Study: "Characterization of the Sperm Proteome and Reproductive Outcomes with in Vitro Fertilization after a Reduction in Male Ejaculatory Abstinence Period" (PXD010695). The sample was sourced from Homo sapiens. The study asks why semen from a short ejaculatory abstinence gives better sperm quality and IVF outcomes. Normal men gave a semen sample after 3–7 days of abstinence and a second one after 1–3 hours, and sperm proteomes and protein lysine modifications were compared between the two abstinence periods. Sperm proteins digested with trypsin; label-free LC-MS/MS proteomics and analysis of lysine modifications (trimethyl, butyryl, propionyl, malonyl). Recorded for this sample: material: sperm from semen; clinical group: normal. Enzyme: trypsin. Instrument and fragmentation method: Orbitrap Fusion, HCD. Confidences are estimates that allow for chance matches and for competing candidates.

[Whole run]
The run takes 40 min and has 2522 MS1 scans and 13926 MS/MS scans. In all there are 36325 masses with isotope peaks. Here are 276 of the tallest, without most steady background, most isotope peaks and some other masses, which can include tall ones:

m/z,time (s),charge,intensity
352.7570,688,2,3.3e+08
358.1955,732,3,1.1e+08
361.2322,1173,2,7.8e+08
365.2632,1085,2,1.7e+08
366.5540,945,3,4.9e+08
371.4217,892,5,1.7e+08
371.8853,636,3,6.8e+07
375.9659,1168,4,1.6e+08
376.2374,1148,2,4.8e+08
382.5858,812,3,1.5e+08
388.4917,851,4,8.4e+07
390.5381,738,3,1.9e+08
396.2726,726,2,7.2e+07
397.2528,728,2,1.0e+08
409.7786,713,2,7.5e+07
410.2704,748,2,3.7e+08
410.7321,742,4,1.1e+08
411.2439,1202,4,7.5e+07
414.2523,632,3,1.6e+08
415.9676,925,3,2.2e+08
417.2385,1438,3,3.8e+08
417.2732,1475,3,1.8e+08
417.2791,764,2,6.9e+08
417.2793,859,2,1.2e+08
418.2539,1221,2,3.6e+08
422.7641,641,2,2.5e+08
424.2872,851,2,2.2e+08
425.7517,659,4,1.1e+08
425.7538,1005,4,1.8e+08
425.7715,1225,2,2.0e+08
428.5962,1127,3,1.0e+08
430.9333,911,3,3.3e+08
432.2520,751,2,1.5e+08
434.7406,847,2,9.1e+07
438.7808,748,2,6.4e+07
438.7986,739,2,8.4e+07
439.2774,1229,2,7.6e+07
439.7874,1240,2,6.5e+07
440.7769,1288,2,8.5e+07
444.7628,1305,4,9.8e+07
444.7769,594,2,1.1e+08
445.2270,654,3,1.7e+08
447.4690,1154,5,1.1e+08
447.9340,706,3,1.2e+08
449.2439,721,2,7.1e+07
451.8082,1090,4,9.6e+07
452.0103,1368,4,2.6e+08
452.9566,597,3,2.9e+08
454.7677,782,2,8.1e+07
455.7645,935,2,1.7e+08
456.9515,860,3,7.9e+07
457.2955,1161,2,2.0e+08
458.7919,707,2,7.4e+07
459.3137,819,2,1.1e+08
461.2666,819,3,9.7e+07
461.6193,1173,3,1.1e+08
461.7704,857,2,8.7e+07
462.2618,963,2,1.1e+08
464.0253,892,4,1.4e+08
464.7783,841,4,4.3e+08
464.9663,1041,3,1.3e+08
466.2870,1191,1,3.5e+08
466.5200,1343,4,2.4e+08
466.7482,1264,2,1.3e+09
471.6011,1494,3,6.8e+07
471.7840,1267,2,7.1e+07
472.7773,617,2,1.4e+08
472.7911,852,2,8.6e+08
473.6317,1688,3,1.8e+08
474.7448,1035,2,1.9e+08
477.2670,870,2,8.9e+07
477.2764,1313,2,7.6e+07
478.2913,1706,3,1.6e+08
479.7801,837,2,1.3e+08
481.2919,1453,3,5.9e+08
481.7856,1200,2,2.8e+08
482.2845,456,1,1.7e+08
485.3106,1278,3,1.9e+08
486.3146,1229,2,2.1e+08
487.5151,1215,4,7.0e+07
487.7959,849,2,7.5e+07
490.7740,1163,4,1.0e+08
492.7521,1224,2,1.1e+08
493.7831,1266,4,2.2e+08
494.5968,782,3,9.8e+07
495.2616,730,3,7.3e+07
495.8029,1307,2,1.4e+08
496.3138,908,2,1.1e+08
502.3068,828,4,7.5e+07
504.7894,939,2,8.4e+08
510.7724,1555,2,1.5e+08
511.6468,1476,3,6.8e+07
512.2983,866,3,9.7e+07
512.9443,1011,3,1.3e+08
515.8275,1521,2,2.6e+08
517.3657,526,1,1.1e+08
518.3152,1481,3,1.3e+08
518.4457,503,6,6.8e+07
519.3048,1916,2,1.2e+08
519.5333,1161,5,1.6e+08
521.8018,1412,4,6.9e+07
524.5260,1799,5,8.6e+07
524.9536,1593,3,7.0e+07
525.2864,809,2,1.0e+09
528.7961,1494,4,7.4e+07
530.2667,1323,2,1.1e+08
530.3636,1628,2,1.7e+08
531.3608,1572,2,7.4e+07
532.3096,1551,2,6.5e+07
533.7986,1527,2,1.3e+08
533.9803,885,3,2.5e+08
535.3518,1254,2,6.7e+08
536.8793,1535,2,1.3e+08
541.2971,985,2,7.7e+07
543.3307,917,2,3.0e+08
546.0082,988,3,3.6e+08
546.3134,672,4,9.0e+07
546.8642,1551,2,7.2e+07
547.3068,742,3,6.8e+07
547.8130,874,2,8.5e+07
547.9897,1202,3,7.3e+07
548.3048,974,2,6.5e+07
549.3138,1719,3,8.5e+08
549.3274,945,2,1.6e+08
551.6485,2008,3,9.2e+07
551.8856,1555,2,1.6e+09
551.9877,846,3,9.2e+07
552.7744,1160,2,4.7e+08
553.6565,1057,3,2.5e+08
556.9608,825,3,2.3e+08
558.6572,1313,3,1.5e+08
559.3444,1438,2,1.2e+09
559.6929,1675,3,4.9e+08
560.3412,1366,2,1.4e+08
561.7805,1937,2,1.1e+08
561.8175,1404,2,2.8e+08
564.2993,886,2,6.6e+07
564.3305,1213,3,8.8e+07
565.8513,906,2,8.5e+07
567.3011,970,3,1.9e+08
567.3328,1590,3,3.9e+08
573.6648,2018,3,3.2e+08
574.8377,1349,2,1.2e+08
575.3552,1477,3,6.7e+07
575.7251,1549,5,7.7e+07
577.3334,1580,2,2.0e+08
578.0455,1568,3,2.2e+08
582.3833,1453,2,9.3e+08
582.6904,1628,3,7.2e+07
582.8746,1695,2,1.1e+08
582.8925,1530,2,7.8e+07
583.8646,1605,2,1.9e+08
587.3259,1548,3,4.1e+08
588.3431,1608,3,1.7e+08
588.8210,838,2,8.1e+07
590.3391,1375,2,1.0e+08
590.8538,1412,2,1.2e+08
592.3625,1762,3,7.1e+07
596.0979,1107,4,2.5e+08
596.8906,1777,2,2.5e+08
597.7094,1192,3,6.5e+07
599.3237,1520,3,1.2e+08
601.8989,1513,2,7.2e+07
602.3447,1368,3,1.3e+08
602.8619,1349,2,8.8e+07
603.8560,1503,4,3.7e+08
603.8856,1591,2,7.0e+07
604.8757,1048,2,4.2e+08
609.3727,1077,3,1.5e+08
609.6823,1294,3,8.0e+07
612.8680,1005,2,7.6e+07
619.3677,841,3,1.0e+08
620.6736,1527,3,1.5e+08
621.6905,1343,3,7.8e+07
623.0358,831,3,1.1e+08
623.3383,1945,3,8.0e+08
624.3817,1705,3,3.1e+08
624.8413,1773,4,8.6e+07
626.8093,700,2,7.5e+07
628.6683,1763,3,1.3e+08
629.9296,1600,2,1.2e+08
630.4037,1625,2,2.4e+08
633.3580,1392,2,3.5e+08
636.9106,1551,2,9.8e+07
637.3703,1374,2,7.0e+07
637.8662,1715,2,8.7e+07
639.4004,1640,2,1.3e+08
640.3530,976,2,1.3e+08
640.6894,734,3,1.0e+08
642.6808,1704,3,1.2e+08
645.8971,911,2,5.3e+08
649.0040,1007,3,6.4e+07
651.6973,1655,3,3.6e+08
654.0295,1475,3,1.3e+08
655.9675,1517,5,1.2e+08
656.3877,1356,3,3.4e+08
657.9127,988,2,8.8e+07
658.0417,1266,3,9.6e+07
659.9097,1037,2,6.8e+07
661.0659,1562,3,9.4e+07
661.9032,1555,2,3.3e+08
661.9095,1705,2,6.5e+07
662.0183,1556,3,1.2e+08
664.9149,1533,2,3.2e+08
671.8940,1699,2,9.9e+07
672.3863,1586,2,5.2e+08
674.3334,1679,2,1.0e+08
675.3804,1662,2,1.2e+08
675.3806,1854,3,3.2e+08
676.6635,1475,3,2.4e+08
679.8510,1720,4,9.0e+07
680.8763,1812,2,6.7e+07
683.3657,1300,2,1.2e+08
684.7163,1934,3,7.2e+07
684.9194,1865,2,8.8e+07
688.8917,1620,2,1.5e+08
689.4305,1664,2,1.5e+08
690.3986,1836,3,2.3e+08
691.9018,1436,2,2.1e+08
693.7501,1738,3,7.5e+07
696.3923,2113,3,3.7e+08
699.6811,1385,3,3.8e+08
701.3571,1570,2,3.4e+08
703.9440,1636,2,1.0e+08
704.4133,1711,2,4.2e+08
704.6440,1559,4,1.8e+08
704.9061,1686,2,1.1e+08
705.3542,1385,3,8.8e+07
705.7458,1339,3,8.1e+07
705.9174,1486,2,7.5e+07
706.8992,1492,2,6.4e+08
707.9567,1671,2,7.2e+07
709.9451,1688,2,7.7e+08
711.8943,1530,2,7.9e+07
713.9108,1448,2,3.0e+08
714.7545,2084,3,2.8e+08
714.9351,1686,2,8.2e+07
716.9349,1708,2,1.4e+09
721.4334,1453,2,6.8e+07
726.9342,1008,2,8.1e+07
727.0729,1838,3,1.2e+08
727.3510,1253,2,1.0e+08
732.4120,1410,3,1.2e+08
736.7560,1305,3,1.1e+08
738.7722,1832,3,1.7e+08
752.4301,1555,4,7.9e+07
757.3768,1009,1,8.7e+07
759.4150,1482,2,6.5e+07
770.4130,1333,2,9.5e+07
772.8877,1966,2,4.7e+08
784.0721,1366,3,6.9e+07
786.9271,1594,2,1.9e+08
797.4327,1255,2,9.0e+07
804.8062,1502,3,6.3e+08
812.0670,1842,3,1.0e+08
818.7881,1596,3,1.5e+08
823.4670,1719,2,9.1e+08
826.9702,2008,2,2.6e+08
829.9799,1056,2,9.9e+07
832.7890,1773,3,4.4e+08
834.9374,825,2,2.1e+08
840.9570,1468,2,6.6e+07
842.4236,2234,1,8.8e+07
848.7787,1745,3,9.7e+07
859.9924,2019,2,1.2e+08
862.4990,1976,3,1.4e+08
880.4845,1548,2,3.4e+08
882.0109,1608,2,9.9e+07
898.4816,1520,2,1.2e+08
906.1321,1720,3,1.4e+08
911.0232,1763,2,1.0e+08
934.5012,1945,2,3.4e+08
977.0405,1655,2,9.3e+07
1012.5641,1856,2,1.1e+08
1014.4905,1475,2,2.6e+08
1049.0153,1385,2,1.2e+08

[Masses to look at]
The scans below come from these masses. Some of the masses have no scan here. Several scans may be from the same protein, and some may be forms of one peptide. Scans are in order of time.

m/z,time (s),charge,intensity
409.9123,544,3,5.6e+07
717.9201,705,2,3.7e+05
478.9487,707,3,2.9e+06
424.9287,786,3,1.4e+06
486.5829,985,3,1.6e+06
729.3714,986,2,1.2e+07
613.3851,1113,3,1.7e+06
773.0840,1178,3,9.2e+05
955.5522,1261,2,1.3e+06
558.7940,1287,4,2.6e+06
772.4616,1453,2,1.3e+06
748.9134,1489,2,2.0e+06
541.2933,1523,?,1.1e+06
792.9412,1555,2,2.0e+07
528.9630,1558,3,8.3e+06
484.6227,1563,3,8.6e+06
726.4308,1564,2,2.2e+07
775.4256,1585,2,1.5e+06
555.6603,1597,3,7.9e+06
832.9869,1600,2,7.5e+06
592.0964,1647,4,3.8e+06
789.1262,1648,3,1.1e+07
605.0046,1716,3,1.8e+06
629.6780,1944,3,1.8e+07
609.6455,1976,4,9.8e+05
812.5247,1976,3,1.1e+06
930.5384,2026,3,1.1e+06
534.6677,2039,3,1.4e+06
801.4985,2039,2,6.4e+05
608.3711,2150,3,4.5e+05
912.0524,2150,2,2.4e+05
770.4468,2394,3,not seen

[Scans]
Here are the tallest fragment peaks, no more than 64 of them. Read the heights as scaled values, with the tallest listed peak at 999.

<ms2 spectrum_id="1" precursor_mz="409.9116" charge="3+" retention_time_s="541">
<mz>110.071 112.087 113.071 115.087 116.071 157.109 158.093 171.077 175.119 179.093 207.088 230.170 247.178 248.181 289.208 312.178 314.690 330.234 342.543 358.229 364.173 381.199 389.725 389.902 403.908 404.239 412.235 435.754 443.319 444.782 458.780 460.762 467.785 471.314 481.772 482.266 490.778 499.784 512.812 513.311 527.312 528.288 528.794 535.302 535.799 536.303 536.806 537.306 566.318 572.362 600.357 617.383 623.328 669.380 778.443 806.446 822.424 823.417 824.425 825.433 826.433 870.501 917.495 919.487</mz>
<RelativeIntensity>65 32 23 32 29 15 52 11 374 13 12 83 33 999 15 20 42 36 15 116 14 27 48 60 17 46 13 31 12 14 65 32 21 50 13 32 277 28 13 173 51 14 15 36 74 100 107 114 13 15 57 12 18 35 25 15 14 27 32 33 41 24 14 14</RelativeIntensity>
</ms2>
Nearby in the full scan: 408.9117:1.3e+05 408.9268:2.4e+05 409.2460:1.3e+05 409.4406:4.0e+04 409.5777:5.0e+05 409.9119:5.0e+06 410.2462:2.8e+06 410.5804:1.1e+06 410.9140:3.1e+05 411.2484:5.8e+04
Best candidate: not identified

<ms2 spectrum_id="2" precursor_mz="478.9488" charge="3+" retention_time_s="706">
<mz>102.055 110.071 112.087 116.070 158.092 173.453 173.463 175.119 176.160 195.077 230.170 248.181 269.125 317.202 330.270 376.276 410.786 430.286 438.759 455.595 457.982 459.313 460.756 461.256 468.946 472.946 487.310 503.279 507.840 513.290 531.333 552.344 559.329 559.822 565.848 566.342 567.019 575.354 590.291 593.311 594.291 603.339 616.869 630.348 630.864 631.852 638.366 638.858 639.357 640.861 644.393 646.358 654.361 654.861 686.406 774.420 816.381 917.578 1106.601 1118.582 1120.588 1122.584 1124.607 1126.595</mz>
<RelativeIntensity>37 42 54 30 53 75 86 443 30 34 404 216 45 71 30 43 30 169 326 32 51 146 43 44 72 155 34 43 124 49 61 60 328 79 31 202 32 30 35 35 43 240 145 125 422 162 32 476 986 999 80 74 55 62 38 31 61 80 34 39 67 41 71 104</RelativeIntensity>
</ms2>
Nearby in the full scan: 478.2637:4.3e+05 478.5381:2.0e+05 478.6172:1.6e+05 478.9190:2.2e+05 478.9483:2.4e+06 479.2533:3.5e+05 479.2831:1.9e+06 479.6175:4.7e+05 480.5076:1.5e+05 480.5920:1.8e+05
Best candidate: (tmt)-SLESQK(tmt)ER - 0.99
From: Leucine carboxyl methyltransferase 1 (LCMT1, Q9UIC8)
Assignments: 175.119 y1, 438.759 y5++, 503.279 y6++, 559.822 y7++, 317.202 b1, 430.286 b2, 559.329 b3, 646.358 b4, 774.420 b5, 566.342 b6++, 630.864 b7++, 158.092 y1-NH3, 644.393 y3-NH3, 531.333 a3, 472.946 p-H2O+++, 102.055 immonium E, 112.087 immonium R-NH3, 230.170 intact tag

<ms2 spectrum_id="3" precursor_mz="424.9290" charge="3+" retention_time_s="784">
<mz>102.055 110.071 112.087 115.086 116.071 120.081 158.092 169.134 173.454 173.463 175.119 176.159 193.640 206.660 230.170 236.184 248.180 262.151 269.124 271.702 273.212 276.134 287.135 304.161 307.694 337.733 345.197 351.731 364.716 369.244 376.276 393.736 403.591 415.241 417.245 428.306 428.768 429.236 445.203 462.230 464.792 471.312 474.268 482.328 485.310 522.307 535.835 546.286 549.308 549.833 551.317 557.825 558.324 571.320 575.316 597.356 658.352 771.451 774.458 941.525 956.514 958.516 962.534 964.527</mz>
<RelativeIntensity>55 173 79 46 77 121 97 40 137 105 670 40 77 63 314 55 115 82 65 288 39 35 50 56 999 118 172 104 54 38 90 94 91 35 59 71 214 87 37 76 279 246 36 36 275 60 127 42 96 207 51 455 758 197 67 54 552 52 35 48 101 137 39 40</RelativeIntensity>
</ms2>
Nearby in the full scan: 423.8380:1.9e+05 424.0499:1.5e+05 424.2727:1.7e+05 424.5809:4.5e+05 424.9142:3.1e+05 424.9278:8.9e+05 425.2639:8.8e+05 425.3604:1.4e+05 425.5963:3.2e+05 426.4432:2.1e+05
Best candidate: (tmt)-DK(tmt)PGLER - 0.95
From: Cytohesin-2 (CYTH2, Q99418)
Assignments: 175.119 y1, 304.161 y2, 417.245 y3, 474.268 y4, 571.320 y5, 464.792 y6++, 345.197 b1, 351.731 b2++, 428.768 b4++, 485.310 b5++, 549.833 b6++, 158.092 y1-NH3, 287.135 y2-NH3, 102.055 immonium E, 112.087 immonium R-NH3, 230.170 intact tag

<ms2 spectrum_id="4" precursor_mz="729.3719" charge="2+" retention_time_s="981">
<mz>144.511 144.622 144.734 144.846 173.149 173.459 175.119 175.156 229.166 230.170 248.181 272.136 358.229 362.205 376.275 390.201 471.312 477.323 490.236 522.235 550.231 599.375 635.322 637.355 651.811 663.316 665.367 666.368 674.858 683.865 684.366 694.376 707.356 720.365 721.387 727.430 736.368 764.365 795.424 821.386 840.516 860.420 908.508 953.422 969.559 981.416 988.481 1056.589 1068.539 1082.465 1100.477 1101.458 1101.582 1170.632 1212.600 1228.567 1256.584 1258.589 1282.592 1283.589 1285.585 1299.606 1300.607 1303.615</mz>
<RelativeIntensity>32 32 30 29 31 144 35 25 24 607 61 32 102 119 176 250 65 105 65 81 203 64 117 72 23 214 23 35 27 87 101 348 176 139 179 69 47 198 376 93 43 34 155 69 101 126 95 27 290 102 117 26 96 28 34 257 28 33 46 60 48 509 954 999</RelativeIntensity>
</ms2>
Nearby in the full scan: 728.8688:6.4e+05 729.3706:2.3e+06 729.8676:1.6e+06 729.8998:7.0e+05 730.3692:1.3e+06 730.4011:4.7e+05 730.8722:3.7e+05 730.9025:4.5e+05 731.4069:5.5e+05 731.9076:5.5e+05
Best candidate: (tmt)-C(cam)C(cam)LTGC(cam)TK(tmt) - 0.99
From: Insulin-like peptide INSL6 (INSL6, Q9Y581)
Assignments: 376.275 y1, 477.323 y2, 637.355 y3, 694.376 y4, 795.424 y5, 908.508 y6, 1068.539 y7, 390.201 b1, 550.231 b2, 663.316 b3, 764.365 b4, 821.386 b5, 981.416 b6, 1082.465 b7, 362.205 a1, 522.235 a2, 635.322 a3, 736.368 a4, 953.422 a6, 720.365 p-H2O++, 230.170 intact tag

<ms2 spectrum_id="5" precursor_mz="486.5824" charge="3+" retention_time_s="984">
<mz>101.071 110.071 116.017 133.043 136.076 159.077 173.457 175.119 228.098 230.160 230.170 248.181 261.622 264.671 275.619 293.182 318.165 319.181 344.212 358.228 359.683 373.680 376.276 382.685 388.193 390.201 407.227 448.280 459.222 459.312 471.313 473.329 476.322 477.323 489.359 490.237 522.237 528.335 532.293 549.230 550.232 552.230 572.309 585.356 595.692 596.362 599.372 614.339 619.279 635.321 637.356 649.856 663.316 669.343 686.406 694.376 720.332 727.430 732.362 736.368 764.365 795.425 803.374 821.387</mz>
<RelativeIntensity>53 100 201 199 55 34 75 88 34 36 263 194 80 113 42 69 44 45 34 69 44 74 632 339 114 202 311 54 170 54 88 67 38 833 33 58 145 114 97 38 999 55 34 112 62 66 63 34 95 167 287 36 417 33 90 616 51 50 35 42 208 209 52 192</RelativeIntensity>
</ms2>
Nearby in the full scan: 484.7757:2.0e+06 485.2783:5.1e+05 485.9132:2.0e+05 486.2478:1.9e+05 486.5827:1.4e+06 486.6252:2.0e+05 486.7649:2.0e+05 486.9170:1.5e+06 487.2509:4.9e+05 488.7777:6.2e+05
The same neutral mass as scan 4, in a different charge state and at about the same time. Shared peaks include that scan's b3, b4, b5, y1, y2, y3, y4 and y5.
Best candidate: (tmt)-C(cam)C(cam)LTGC(cam)TK(tmt) - 0.99
From: Insulin-like peptide INSL6 (INSL6, Q9Y581)
Assignments: 376.276 y1, 477.323 y2, 637.356 y3, 319.181 y3++, 694.376 y4, 795.425 y5, 390.201 b1, 550.232 b2, 663.316 b3, 764.365 b4, 821.387 b5, 459.312 y2-H2O, 230.160 y2-H2O++, 803.374 b5-H2O, 522.237 a2, 635.321 a3, 736.368 a4, 159.077 internal-TG, 133.043 immonium C(cam), 230.170 intact tag

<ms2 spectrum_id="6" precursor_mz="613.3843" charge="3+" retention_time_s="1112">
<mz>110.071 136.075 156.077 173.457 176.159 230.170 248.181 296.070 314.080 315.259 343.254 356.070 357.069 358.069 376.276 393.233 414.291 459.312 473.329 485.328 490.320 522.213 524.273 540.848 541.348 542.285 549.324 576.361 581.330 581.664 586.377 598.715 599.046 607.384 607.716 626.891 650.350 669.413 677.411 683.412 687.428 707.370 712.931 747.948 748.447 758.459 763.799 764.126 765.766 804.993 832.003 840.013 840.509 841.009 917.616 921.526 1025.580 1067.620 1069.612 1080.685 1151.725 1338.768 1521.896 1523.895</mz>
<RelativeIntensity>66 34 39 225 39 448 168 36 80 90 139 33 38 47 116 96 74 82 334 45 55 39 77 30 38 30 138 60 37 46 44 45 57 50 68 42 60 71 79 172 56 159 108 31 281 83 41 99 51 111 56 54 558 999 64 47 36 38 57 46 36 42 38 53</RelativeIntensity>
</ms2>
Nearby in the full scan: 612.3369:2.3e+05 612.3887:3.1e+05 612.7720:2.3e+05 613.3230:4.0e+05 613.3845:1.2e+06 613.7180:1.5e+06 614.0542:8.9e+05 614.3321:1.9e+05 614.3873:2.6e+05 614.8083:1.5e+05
Best candidate: (tmt)-IAATTAYSK(tmt)PK(tmt) - 0.99
From: Mitogen-activated protein kinase kinase kinase 7 (MAP3K7, O43318)
Assignments: 376.276 y1, 473.329 y2, 917.616 y4, 459.312 y4++, 1080.685 y5, 540.848 y5++, 1151.725 y6, 576.361 y6++, 626.891 y7++, 677.411 y8++, 712.931 y9++, 748.447 y10++, 343.254 b1, 414.291 b2, 485.328 b3, 586.377 b4, 687.428 b5, 758.459 b6, 921.526 b7, 683.412 b9++, 669.413 b5-H2O, 315.259 a1, 607.384 p-H2O+++, 607.716 p-NH3+++, 136.075 immonium Y, 230.170 intact tag, 541.348 y5++ isotope

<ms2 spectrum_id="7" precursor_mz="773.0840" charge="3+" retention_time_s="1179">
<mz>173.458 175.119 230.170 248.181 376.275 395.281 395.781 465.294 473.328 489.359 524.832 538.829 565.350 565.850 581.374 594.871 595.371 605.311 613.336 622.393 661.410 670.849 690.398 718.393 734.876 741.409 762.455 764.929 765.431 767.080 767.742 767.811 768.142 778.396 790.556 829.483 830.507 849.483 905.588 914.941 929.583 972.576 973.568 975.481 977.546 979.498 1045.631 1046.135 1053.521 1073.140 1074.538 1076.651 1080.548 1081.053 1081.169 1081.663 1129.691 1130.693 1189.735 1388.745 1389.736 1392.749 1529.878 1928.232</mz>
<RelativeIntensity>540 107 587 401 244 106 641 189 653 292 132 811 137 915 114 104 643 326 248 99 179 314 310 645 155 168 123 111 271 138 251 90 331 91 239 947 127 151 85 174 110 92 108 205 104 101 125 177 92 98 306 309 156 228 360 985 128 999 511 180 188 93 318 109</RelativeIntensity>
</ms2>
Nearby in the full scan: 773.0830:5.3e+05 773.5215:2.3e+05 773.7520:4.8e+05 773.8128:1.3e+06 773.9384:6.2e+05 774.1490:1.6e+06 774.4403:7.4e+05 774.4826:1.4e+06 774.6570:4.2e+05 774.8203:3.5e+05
Best candidate: (tmt)-LK(tmt)SYC(cam)N(deam)DQSTGDIK(tmt) - 0.85; other - 0.15
From: Hypoxanthine-guanine phosphoribosyltransferase (HPRT1, P00492)
Assignments: 376.275 y1, 489.359 y2, 661.410 y4, 762.455 y5, 849.483 y6, 977.546 y7, 613.336 b6++, 670.849 b7++, 734.876 b8++, 778.396 b9++, 914.941 b12++, 767.080 p-H2O+++, 230.170 intact tag

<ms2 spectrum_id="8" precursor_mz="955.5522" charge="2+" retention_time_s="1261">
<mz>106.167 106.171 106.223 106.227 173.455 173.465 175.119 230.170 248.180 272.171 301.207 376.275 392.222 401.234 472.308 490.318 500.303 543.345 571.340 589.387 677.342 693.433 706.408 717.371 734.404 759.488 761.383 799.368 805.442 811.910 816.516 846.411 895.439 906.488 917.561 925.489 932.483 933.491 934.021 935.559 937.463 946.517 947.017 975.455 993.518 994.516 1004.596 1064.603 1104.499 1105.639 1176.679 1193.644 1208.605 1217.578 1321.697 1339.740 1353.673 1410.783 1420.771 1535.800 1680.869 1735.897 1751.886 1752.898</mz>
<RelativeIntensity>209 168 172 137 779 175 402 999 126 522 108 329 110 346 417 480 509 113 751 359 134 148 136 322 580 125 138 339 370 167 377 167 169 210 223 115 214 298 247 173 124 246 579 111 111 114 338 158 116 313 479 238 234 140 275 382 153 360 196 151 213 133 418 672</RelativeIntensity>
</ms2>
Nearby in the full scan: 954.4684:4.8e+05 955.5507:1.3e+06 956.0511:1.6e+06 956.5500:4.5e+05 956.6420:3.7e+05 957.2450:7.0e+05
Best candidate: (tmt)-GNVAYATSTGGIVNK(tmt) - 0.90
From: Isoaspartyl peptidase/L-asparaginase (ASRGL1, Q7L266)
Assignments: 376.275 y1, 490.318 y2, 589.387 y3, 759.488 y5, 816.516 y6, 917.561 y7, 1004.596 y8, 1105.639 y9, 1176.679 y10, 1339.740 y11, 1410.783 y12, 401.234 b2, 500.303 b3, 571.340 b4, 734.404 b5, 805.442 b6, 906.488 b7, 993.518 b8, 1208.605 b11, 1321.697 b12, 1420.771 b13, 717.371 b5-NH3, 472.308 a3, 543.345 a4, 706.408 a5, 947.017 p-NH3++, 230.170 intact tag, 994.516 b8 isotope

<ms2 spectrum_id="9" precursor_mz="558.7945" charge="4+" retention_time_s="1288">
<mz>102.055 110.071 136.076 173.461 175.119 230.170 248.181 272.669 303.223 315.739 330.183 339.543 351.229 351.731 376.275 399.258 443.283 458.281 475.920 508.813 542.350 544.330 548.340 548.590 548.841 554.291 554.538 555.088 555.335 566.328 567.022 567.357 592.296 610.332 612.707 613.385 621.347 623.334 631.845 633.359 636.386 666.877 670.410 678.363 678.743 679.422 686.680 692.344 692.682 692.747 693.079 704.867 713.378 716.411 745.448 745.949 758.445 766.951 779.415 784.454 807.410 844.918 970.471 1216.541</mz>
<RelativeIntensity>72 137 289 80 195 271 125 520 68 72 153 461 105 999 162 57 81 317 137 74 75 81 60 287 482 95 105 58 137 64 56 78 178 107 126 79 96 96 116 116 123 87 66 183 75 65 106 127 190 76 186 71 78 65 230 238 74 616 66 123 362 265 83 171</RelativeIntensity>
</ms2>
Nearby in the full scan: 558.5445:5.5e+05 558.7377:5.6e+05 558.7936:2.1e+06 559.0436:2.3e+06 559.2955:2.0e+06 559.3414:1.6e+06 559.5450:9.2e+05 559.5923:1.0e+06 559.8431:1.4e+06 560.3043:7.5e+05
Best candidate: (tmt)-IDYGEYMDK(tmt)N(deam)NVRR - 0.99
From: Single-stranded DNA-binding protein, mitochondrial (SSBP1, Q04837)
Assignments: 175.119 y1, 544.330 y4, 272.669 y4++, 330.183 y5++, 508.813 y6++, 339.543 y6+++, 566.328 y7++, 631.845 y8++, 713.378 y9++, 475.920 y9+++, 592.296 y12+++, 458.281 b2, 621.347 b3, 678.363 b4, 807.410 b5, 970.471 b6, 1216.541 b8, 844.918 b10++, 686.680 b13+++, 623.334 y8-NH3++, 704.867 y9-NH3++, 779.415 a5, 554.291 p-H2O++++, 554.538 p-NH3++++, 102.055 immonium E, 136.076 immonium Y, 230.170 intact tag

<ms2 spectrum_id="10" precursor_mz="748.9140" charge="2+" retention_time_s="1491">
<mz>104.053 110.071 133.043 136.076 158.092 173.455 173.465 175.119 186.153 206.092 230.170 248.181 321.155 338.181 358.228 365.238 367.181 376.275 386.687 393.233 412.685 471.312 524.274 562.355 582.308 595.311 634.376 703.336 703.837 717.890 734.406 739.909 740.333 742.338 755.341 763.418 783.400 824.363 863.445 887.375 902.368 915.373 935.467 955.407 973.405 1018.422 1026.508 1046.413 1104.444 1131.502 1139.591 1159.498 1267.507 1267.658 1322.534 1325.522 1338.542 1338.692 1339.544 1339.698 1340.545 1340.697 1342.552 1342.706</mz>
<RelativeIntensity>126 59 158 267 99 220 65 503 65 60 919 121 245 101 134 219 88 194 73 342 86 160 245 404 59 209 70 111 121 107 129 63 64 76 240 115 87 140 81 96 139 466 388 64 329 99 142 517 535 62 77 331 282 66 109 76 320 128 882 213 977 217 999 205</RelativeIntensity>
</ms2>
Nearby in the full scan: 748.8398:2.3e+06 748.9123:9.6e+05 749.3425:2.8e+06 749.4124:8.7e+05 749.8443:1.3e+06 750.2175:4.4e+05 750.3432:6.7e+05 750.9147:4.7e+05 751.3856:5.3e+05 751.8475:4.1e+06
Best candidate: (tmt)-GAIYEGDWK(tmt) - 0.99
From: MORN repeat-containing protein 3 (MORN3, Q6PF18)
Assignments: 376.275 y1, 562.355 y2, 734.406 y4, 863.445 y5, 1026.508 y6, 1139.591 y7, 358.228 b2, 471.312 b3, 634.376 b4, 763.418 b5, 935.467 b7, 739.909 p-H2O++, 136.076 immonium Y, 230.170 intact tag

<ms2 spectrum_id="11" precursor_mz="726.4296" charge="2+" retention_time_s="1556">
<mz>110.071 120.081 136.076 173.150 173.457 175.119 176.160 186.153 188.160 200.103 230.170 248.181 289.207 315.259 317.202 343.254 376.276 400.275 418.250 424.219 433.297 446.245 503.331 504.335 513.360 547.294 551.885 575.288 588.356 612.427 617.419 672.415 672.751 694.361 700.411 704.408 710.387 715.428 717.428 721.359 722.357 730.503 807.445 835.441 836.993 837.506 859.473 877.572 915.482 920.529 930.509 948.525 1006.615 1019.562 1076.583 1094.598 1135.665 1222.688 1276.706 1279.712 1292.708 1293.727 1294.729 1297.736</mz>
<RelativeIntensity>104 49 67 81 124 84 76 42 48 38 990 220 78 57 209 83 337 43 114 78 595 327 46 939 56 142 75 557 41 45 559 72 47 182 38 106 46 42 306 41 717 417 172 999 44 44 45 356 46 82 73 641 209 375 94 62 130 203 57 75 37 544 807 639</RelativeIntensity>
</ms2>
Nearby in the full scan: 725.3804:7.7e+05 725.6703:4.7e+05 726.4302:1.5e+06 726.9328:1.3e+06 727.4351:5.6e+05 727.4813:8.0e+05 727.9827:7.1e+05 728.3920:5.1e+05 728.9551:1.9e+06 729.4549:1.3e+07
Best candidate: (tmt)-SEEFLIAGK(tmt) - 0.99
From: Metalloproteinase inhibitor 1 (TIMP1, P01033)
Assignments: 376.276 y1, 433.297 y2, 504.335 y3, 617.419 y4, 730.503 y5, 877.572 y6, 1006.615 y7, 1135.665 y8, 317.202 b1, 446.245 b2, 575.288 b3, 722.357 b4, 835.441 b5, 948.525 b6, 1019.562 b7, 1076.583 b8, 930.509 b6-H2O, 289.207 a1, 418.250 a2, 547.294 a3, 694.361 a4, 807.445 a5, 920.529 a6, 717.428 p-H2O++, 120.081 immonium F, 230.170 intact tag

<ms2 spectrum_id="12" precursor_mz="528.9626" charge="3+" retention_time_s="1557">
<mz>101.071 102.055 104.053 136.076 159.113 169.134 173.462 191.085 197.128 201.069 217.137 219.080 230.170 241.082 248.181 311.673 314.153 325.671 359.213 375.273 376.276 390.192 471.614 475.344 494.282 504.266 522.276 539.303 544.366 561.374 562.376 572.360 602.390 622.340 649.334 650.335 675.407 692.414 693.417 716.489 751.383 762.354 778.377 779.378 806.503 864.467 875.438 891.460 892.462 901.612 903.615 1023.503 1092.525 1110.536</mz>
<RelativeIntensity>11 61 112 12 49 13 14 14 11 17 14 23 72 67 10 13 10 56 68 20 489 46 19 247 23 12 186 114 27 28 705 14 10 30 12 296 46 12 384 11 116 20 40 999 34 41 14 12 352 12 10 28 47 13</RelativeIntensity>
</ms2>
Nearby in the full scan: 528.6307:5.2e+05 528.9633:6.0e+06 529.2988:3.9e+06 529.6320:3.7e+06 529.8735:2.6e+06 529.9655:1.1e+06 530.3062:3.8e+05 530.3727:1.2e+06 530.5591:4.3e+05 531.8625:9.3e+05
Best candidate: (tmt)-EYQELMSVK(tmt) - 0.99
From: Keratin, type II cytoskeletal 4 (KRT4, P19013) (or a close relative), a common contaminant
Assignments: 376.276 y1, 475.344 y2, 562.376 y3, 693.417 y4, 806.503 y5, 359.213 b1, 522.276 b2, 650.335 b3, 779.378 b4, 892.462 b5, 1023.503 b6, 1110.536 b7, 544.366 y3-H2O, 675.407 y4-H2O, 504.266 b2-H2O, 762.354 b4-NH3, 875.438 b5-NH3, 1092.525 b7-H2O, 494.282 a2, 622.340 a3, 751.383 a4, 864.467 a5, 191.085 internal-MS-CO, 201.069 internal-MS-H2O, 219.080 internal-MS, 101.071 immonium Q, 102.055 immonium E, 104.053 immonium M, 136.076 immonium Y, 230.170 intact tag

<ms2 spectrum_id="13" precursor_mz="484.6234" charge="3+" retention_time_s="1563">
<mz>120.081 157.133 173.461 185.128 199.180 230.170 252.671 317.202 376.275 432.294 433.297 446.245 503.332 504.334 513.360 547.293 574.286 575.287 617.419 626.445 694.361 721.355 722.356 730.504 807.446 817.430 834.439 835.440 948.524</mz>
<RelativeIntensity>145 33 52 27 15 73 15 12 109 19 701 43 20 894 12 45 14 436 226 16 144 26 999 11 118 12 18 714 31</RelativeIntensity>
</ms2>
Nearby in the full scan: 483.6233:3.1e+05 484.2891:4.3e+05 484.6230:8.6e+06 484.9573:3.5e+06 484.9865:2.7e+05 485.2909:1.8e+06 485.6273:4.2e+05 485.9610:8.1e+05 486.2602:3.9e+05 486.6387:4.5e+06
The same neutral mass as scan 11, in a different charge state and at about the same time. The peaks in common include that scan's b4, b5, b6, y1, y2, y3, y4 and y5.
Best candidate: (tmt)-SEEFLIAGK(tmt) - 0.99
From: Metalloproteinase inhibitor 1 (TIMP1, P01033)
Assignments: 376.275 y1, 433.297 y2, 504.334 y3, 252.671 y3++, 617.419 y4, 730.504 y5, 317.202 b1, 446.245 b2, 575.287 b3, 722.356 b4, 835.440 b5, 948.524 b6, 817.430 b5-H2O, 547.293 a3, 694.361 a4, 807.446 a5, 157.133 internal-IA-CO, 185.128 internal-IA, 120.081 immonium F, 230.170 intact tag

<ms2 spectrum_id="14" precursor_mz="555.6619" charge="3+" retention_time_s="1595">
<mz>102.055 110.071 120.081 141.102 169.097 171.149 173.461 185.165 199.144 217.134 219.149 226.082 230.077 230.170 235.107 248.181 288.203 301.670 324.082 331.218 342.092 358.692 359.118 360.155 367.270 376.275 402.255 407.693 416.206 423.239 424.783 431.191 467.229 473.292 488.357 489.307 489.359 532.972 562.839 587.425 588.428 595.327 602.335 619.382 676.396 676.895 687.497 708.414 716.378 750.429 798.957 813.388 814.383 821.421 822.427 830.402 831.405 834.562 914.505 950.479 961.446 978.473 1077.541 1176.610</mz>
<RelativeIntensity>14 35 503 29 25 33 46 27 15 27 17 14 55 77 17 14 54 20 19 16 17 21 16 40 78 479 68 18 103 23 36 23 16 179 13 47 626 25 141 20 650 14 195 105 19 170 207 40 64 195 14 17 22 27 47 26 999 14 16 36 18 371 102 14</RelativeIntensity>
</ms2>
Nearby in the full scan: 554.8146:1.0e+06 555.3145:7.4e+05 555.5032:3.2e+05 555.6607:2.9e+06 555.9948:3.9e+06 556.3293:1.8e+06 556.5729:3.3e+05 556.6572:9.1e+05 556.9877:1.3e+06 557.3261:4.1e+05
Best candidate: (tmt)-TAAENDFVVLK(tmt) - 0.99
From: Keratin, type II cytoskeletal 4 (KRT4, P19013) (or a close relative), a common contaminant
Assignments: 376.275 y1, 489.359 y2, 588.428 y3, 687.497 y4, 834.562 y5, 331.218 b1, 402.255 b2, 473.292 b3, 602.335 b4, 716.378 b5, 831.405 b6, 978.473 b7, 1077.541 b8, 1176.610 b9, 813.388 b6-H2O, 814.383 b6-NH3, 961.446 b7-NH3, 950.479 a7, 171.149 internal-VV-CO, 199.144 internal-VV, 230.077 internal-ND, 359.118 internal-END, 102.055 immonium E, 120.081 immonium F, 230.170 intact tag

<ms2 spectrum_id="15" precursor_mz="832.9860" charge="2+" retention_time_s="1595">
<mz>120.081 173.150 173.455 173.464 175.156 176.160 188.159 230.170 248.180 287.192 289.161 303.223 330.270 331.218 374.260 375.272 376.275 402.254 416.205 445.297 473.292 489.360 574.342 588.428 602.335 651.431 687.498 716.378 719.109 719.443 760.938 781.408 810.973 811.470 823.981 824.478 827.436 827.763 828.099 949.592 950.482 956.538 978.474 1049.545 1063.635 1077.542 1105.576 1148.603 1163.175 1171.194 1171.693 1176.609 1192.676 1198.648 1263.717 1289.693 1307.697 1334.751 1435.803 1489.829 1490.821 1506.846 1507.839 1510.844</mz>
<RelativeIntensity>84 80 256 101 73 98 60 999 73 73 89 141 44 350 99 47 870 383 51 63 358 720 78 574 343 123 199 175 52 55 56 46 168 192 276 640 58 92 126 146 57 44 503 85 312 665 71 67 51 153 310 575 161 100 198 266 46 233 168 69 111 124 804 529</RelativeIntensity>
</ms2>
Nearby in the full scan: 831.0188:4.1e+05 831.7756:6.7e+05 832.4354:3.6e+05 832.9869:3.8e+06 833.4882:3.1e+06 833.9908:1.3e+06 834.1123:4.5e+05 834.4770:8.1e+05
Same neutral mass as scan 14, at another charge and at about the same time. Recurring here: scan 14's b5, b7, b8, b9, y1, y2, y3 and y4.
Best candidate: (tmt)-TAAENDFVVLK(tmt) - 0.99
From: Keratin, type II cytoskeletal 4 (KRT4, P19013) (or a close relative), a common contaminant
Assignments: 376.275 y1, 489.360 y2, 588.428 y3, 687.498 y4, 949.592 y6, 1063.635 y7, 1192.676 y8, 1263.717 y9, 1334.751 y10, 331.218 b1, 402.254 b2, 473.292 b3, 602.335 b4, 716.378 b5, 978.474 b7, 1077.542 b8, 1176.609 b9, 1289.693 b10, 303.223 a1, 374.260 a2, 445.297 a3, 574.342 a4, 950.482 a7, 1049.545 a8, 823.981 p-H2O++, 824.478 p-NH3++, 120.081 immonium F, 230.170 intact tag

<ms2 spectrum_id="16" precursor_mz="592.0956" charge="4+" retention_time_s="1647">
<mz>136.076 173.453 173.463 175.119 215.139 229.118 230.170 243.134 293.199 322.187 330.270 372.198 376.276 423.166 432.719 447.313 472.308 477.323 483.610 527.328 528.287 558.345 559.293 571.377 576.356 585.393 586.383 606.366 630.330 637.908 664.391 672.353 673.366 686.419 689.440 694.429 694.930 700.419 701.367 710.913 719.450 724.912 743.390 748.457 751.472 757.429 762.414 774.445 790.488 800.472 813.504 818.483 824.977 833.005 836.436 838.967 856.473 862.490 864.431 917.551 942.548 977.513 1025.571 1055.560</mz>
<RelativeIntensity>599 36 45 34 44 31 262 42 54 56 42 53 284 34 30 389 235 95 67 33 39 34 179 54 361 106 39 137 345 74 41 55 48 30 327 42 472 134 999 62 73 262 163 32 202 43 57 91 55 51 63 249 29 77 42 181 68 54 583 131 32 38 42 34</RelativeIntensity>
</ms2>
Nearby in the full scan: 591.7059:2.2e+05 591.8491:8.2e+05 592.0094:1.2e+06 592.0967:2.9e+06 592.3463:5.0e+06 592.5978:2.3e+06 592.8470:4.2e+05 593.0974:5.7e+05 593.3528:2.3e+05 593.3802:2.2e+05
Best candidate: (tmt)-DVDAAYLNK(tmt)VELEAK(tmt) - 0.99
From: Keratin, type II cytoskeletal 4 (KRT4, P19013) (or a close relative), a common contaminant
Assignments: 376.276 y1, 447.313 y2, 576.356 y3, 689.440 y4, 818.483 y5, 917.551 y6, 637.908 y7++, 694.930 y8++, 751.472 y9++, 833.005 y10++, 559.293 b3, 630.330 b4, 701.367 b5, 864.431 b6, 977.513 b7, 724.912 b9++, 774.445 b10++, 838.967 b11++, 558.345 y3-H2O, 800.472 y5-H2O, 686.419 y8-NH3++, 836.436 a6, 215.139 internal-EL-CO, 229.118 internal-VE, 243.134 internal-EL, 472.308 internal-NK(tmt), 571.377 internal-NK(tmt)V, 585.393 internal-LNK(tmt), 700.419 internal-NK(tmt)VE, 748.457 internal-YLNK(tmt), 136.076 immonium Y, 230.170 intact tag

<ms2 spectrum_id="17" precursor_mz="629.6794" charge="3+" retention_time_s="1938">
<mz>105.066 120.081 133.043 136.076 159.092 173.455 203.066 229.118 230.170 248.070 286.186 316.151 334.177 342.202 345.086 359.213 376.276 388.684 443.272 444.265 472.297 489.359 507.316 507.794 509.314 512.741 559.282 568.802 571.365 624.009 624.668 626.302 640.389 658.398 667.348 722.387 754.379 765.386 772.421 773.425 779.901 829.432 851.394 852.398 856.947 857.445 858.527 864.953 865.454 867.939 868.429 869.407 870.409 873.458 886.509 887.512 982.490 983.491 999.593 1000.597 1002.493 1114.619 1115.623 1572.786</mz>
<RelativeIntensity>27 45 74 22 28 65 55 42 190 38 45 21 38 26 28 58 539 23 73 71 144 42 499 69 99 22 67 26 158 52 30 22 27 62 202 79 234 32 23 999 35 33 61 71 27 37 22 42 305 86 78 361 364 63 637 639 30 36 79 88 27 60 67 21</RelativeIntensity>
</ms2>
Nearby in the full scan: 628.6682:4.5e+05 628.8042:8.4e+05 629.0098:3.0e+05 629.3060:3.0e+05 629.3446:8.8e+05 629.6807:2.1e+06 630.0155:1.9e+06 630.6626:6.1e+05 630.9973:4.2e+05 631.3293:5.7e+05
Best candidate: no confident match

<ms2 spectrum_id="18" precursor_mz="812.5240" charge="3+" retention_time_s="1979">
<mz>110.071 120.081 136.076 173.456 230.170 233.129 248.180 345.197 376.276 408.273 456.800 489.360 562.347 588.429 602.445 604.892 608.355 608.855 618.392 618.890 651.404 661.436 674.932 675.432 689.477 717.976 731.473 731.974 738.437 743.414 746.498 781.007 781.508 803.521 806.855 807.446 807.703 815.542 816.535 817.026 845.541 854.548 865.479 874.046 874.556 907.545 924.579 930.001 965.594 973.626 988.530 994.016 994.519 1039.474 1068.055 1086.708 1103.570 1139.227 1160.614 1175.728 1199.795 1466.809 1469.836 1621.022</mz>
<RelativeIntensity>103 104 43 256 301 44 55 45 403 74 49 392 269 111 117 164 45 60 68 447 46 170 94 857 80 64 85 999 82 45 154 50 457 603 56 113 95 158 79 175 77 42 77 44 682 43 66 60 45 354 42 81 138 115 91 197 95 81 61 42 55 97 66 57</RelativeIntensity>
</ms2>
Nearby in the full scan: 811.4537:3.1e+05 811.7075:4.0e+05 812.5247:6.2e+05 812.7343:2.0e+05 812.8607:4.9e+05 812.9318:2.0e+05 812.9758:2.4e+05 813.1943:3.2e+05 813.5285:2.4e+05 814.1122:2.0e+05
Best candidate: (tmt)-DLK(tmt)PPNLLLVAGGTVLK(tmt) - 0.99
From: Mitogen-activated protein kinase kinase kinase 7 (MAP3K7, O43318)
Assignments: 376.276 y1, 489.360 y2, 588.429 y3, 689.477 y4, 746.498 y5, 803.521 y6, 874.556 y7, 973.626 y8, 1086.708 y9, 1199.795 y10, 1621.022 y14, 345.197 b1, 815.542 b3, 408.273 b3++, 456.800 b4++, 562.347 b6++, 618.890 b7++, 675.432 b8++, 731.974 b9++, 781.508 b10++, 817.026 b11++, 845.541 b12++, 874.046 b13++, 924.579 b14++, 965.594 b15-NH3++, 806.855 p-NH3+++, 230.170 intact tag

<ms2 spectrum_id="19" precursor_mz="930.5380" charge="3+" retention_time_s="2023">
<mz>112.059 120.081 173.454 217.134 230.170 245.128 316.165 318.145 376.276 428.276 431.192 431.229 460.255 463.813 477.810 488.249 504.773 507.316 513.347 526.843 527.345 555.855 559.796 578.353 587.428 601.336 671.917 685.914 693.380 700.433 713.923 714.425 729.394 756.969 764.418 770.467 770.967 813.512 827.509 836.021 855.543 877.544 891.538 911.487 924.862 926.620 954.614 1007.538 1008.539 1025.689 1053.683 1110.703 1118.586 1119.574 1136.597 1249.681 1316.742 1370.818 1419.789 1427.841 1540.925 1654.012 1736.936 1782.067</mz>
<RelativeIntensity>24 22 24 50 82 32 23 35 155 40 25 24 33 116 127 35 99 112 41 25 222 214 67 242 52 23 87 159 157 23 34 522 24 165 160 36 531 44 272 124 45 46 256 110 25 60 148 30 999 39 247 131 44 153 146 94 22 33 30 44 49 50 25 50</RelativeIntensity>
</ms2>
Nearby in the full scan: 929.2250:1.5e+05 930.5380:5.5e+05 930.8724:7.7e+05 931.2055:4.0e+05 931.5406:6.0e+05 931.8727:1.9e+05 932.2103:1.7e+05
Best candidate: (tmt)-K(tmt)GPNVVGPYGLLQPFADAMK(tmt) - 0.99
From: NADH-ubiquinone oxidoreductase chain 1 (MT-ND1, P03886)
Assignments: 376.276 y1, 507.316 y2, 578.353 y3, 693.380 y4, 764.418 y5, 911.487 y6, 1008.539 y7, 504.773 y7++, 1136.597 y8, 1249.681 y9, 1419.789 y11, 1736.936 y14, 587.428 b1, 855.543 b4, 428.276 b4++, 954.614 b5, 477.810 b5++, 1053.683 b6, 527.345 b6++, 1110.703 b7, 555.855 b7++, 1370.818 b9, 685.914 b9++, 1427.841 b10, 714.425 b10++, 1540.925 b11, 770.967 b11++, 1654.012 b12, 827.509 b12++, 1782.067 b13, 891.538 b13++, 1118.586 y8-H2O, 1119.574 y8-NH3, 559.796 y8-H2O++, 926.620 a5, 1025.689 a6, 924.862 p-NH3+++, 217.134 internal-PF-CO, 245.128 internal-PF, 316.165 internal-PFA, 318.145 internal-GPY, 431.192 internal-PFAD, 431.229 internal-PYGL, 120.081 immonium F, 230.170 intact tag

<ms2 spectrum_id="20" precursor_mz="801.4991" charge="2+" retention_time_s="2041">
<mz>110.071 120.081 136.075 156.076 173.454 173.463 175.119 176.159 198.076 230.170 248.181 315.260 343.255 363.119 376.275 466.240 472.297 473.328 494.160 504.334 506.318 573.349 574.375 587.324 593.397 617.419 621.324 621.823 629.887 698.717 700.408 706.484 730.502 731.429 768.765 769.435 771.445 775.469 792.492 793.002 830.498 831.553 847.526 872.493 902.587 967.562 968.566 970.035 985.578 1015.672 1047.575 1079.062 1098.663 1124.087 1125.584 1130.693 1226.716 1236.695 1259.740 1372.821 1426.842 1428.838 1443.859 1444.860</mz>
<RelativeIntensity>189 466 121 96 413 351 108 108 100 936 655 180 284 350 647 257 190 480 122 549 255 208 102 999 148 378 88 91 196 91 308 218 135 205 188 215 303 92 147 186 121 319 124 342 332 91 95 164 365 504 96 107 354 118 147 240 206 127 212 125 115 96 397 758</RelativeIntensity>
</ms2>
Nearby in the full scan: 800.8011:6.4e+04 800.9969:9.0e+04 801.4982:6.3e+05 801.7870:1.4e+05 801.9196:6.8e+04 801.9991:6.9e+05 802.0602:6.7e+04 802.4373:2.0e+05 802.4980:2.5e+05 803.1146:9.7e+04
Best candidate: (tmt)-LEDLATLIQK(tmt) - 0.99
From: Unconventional myosin-Ib (MYO1B, O43795)
Assignments: 376.275 y1, 504.334 y2, 617.419 y3, 730.502 y4, 831.553 y5, 902.587 y6, 1015.672 y7, 1130.693 y8, 1259.740 y9, 343.255 b1, 472.297 b2, 587.324 b3, 700.408 b4, 771.445 b5, 872.493 b6, 985.578 b7, 1098.663 b8, 1226.716 b9, 967.562 b7-H2O, 315.260 a1, 792.492 p-H2O++, 230.170 intact tag, 968.566 b7-H2O isotope

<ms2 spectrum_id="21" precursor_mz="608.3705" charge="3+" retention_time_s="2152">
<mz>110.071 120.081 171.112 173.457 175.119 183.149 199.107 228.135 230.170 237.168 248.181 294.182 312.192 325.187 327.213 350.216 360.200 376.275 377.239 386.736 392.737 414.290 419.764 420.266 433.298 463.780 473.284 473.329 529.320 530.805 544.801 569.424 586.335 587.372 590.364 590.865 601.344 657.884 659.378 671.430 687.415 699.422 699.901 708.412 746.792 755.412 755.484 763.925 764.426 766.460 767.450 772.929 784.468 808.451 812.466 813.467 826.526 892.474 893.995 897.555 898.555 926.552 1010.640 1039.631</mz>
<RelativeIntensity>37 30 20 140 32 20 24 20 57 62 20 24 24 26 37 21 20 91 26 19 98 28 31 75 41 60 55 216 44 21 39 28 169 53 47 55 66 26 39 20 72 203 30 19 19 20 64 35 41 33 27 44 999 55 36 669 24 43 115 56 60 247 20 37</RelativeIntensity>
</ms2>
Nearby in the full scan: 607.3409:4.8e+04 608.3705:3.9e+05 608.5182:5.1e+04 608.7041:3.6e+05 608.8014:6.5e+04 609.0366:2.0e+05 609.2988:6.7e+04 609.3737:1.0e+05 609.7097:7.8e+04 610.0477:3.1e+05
Best candidate: (tmt)-AIDGLNLLPTLLQGR - 0.99
From: N-acetylgalactosamine-6-sulfatase (GALNS, P34059)
Assignments: 175.119 y1, 360.200 y3, 473.284 y4, 687.415 y6, 784.468 y7, 392.737 y7++, 897.555 y8, 1010.640 y9, 414.290 b2, 529.320 b3, 586.335 b4, 699.422 b5, 813.467 b6, 926.552 b7, 1039.631 b8, 766.460 y7-H2O, 767.450 y7-NH3, 671.430 a5, 898.555 a7, 171.112 internal-GL, 199.107 internal-PT, 228.135 internal-LN, 294.182 internal-LPT-H2O, 312.192 internal-LPT, 230.170 intact tag

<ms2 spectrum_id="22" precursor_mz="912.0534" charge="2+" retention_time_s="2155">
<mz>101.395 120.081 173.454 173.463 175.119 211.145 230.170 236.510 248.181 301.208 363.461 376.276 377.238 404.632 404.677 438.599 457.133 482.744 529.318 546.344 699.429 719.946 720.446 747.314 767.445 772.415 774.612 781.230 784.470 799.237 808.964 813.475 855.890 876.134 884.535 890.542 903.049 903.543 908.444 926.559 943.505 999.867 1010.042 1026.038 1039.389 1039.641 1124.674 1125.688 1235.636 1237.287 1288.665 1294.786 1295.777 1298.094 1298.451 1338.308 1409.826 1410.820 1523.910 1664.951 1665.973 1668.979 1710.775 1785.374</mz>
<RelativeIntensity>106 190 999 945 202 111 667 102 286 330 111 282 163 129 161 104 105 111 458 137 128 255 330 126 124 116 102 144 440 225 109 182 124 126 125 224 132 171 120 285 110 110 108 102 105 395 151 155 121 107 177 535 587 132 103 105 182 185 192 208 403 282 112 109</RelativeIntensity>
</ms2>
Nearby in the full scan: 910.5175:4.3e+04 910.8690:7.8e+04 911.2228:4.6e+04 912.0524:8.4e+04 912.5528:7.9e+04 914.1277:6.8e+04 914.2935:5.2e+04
The same neutral mass as scan 21, in a different charge state and at about the same time. Recurring here: that scan's b3, b5, b6, b7, b8, y1 and y7.
Best candidate: (tmt)-AIDGLNLLPTLLQGR - 0.99
From: N-acetylgalactosamine-6-sulfatase (GALNS, P34059)
Assignments: 175.119 y1, 784.470 y7, 1124.674 y10, 1294.786 y12, 1409.826 y13, 301.208 b1, 529.318 b3, 699.429 b5, 813.475 b6, 926.559 b7, 1039.641 b8, 767.445 y7-NH3, 903.049 p-H2O++, 903.543 p-NH3++, 230.170 intact tag, 1410.820 y13 isotope

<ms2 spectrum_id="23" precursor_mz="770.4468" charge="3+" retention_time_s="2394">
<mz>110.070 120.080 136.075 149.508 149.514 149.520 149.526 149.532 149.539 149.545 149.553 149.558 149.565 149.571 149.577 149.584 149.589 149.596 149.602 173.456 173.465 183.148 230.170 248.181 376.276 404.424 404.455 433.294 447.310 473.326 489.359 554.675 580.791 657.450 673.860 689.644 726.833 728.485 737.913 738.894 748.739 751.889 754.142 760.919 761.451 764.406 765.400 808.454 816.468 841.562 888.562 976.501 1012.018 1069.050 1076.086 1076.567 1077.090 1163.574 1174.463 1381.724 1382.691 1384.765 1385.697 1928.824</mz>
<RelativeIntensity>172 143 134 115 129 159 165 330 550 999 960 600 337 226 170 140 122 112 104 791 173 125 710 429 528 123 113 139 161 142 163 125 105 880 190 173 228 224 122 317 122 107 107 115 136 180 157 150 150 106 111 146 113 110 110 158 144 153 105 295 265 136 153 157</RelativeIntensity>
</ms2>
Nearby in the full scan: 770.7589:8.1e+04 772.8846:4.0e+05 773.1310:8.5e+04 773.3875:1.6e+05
Best candidate: no peptide assigned

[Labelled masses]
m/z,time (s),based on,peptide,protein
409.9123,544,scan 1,unlabelled,-
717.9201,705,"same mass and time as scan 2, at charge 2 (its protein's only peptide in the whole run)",(tmt)-SLESQK(tmt)ER,LCMT1 (rests on one peptide)
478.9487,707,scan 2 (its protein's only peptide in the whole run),(tmt)-SLESQK(tmt)ER,LCMT1 (rests on one peptide)
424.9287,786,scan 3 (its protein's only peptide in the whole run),(tmt)-DK(tmt)PGLER,CYTH2 (rests on one peptide)
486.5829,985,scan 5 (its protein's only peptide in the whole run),(tmt)-C(cam)C(cam)LTGC(cam)TK(tmt),INSL6 (rests on one peptide)
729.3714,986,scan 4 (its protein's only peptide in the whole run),(tmt)-C(cam)C(cam)LTGC(cam)TK(tmt),INSL6 (rests on one peptide)
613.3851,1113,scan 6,(tmt)-IAATTAYSK(tmt)PK(tmt),MAP3K7
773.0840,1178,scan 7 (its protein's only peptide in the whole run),(tmt)-LK(tmt)SYC(cam)N(deam)DQSTGDIK(tmt),HPRT1 (rests on one peptide)
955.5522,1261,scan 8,(tmt)-GNVAYATSTGGIVNK(tmt),ASRGL1
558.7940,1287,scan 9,(tmt)-IDYGEYMDK(tmt)N(deam)NVRR,SSBP1
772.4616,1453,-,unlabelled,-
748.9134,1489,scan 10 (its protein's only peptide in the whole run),(tmt)-GAIYEGDWK(tmt),MORN3 (rests on one peptide)
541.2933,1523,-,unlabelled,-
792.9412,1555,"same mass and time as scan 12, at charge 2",(tmt)-EYQELMSVK(tmt),"KRT4 (or a close relative), a contaminant"
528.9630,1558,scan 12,(tmt)-EYQELMSVK(tmt),"KRT4 (or a close relative), a contaminant"
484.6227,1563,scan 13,(tmt)-SEEFLIAGK(tmt),TIMP1
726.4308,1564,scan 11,(tmt)-SEEFLIAGK(tmt),TIMP1
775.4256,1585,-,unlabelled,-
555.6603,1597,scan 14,(tmt)-TAAENDFVVLK(tmt),"KRT4 (or a close relative), a contaminant"
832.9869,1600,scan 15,(tmt)-TAAENDFVVLK(tmt),"KRT4 (or a close relative), a contaminant"
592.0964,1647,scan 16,(tmt)-DVDAAYLNK(tmt)VELEAK(tmt),"KRT4 (or a close relative), a contaminant"
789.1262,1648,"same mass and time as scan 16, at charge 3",(tmt)-DVDAAYLNK(tmt)VELEAK(tmt),"KRT4 (or a close relative), a contaminant"
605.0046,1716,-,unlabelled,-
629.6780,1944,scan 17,unlabelled,-
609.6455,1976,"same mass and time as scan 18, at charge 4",(tmt)-DLK(tmt)PPNLLLVAGGTVLK(tmt),MAP3K7
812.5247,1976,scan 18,(tmt)-DLK(tmt)PPNLLLVAGGTVLK(tmt),MAP3K7
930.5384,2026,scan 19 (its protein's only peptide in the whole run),(tmt)-K(tmt)GPNVVGPYGLLQPFADAMK(tmt),MT-ND1 (rests on one peptide)
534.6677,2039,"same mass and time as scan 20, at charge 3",(tmt)-LEDLATLIQK(tmt),MYO1B
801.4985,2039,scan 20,(tmt)-LEDLATLIQK(tmt),MYO1B
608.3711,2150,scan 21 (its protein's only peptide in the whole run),(tmt)-AIDGLNLLPTLLQGR,GALNS (rests on one peptide)
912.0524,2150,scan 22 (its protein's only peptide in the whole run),(tmt)-AIDGLNLLPTLLQGR,GALNS (rests on one peptide)
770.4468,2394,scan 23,unlabelled,-

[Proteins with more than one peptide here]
- Scans 6 and 18: 2 peptides of Mitogen-activated protein kinase kinase kinase 7 (MAP3K7, O43318). These scans cover residues 156-172 and 399-409 of its 606 residues.
- Scans 12, 14, 15 and 16: 3 peptides of Keratin, type II cytoskeletal 4 (KRT4, P19013), a common contaminant. These scans cover residues 235-245, 247-261 and 421-429 of its 520 residues. 1 of the peptides could also come from a close relative.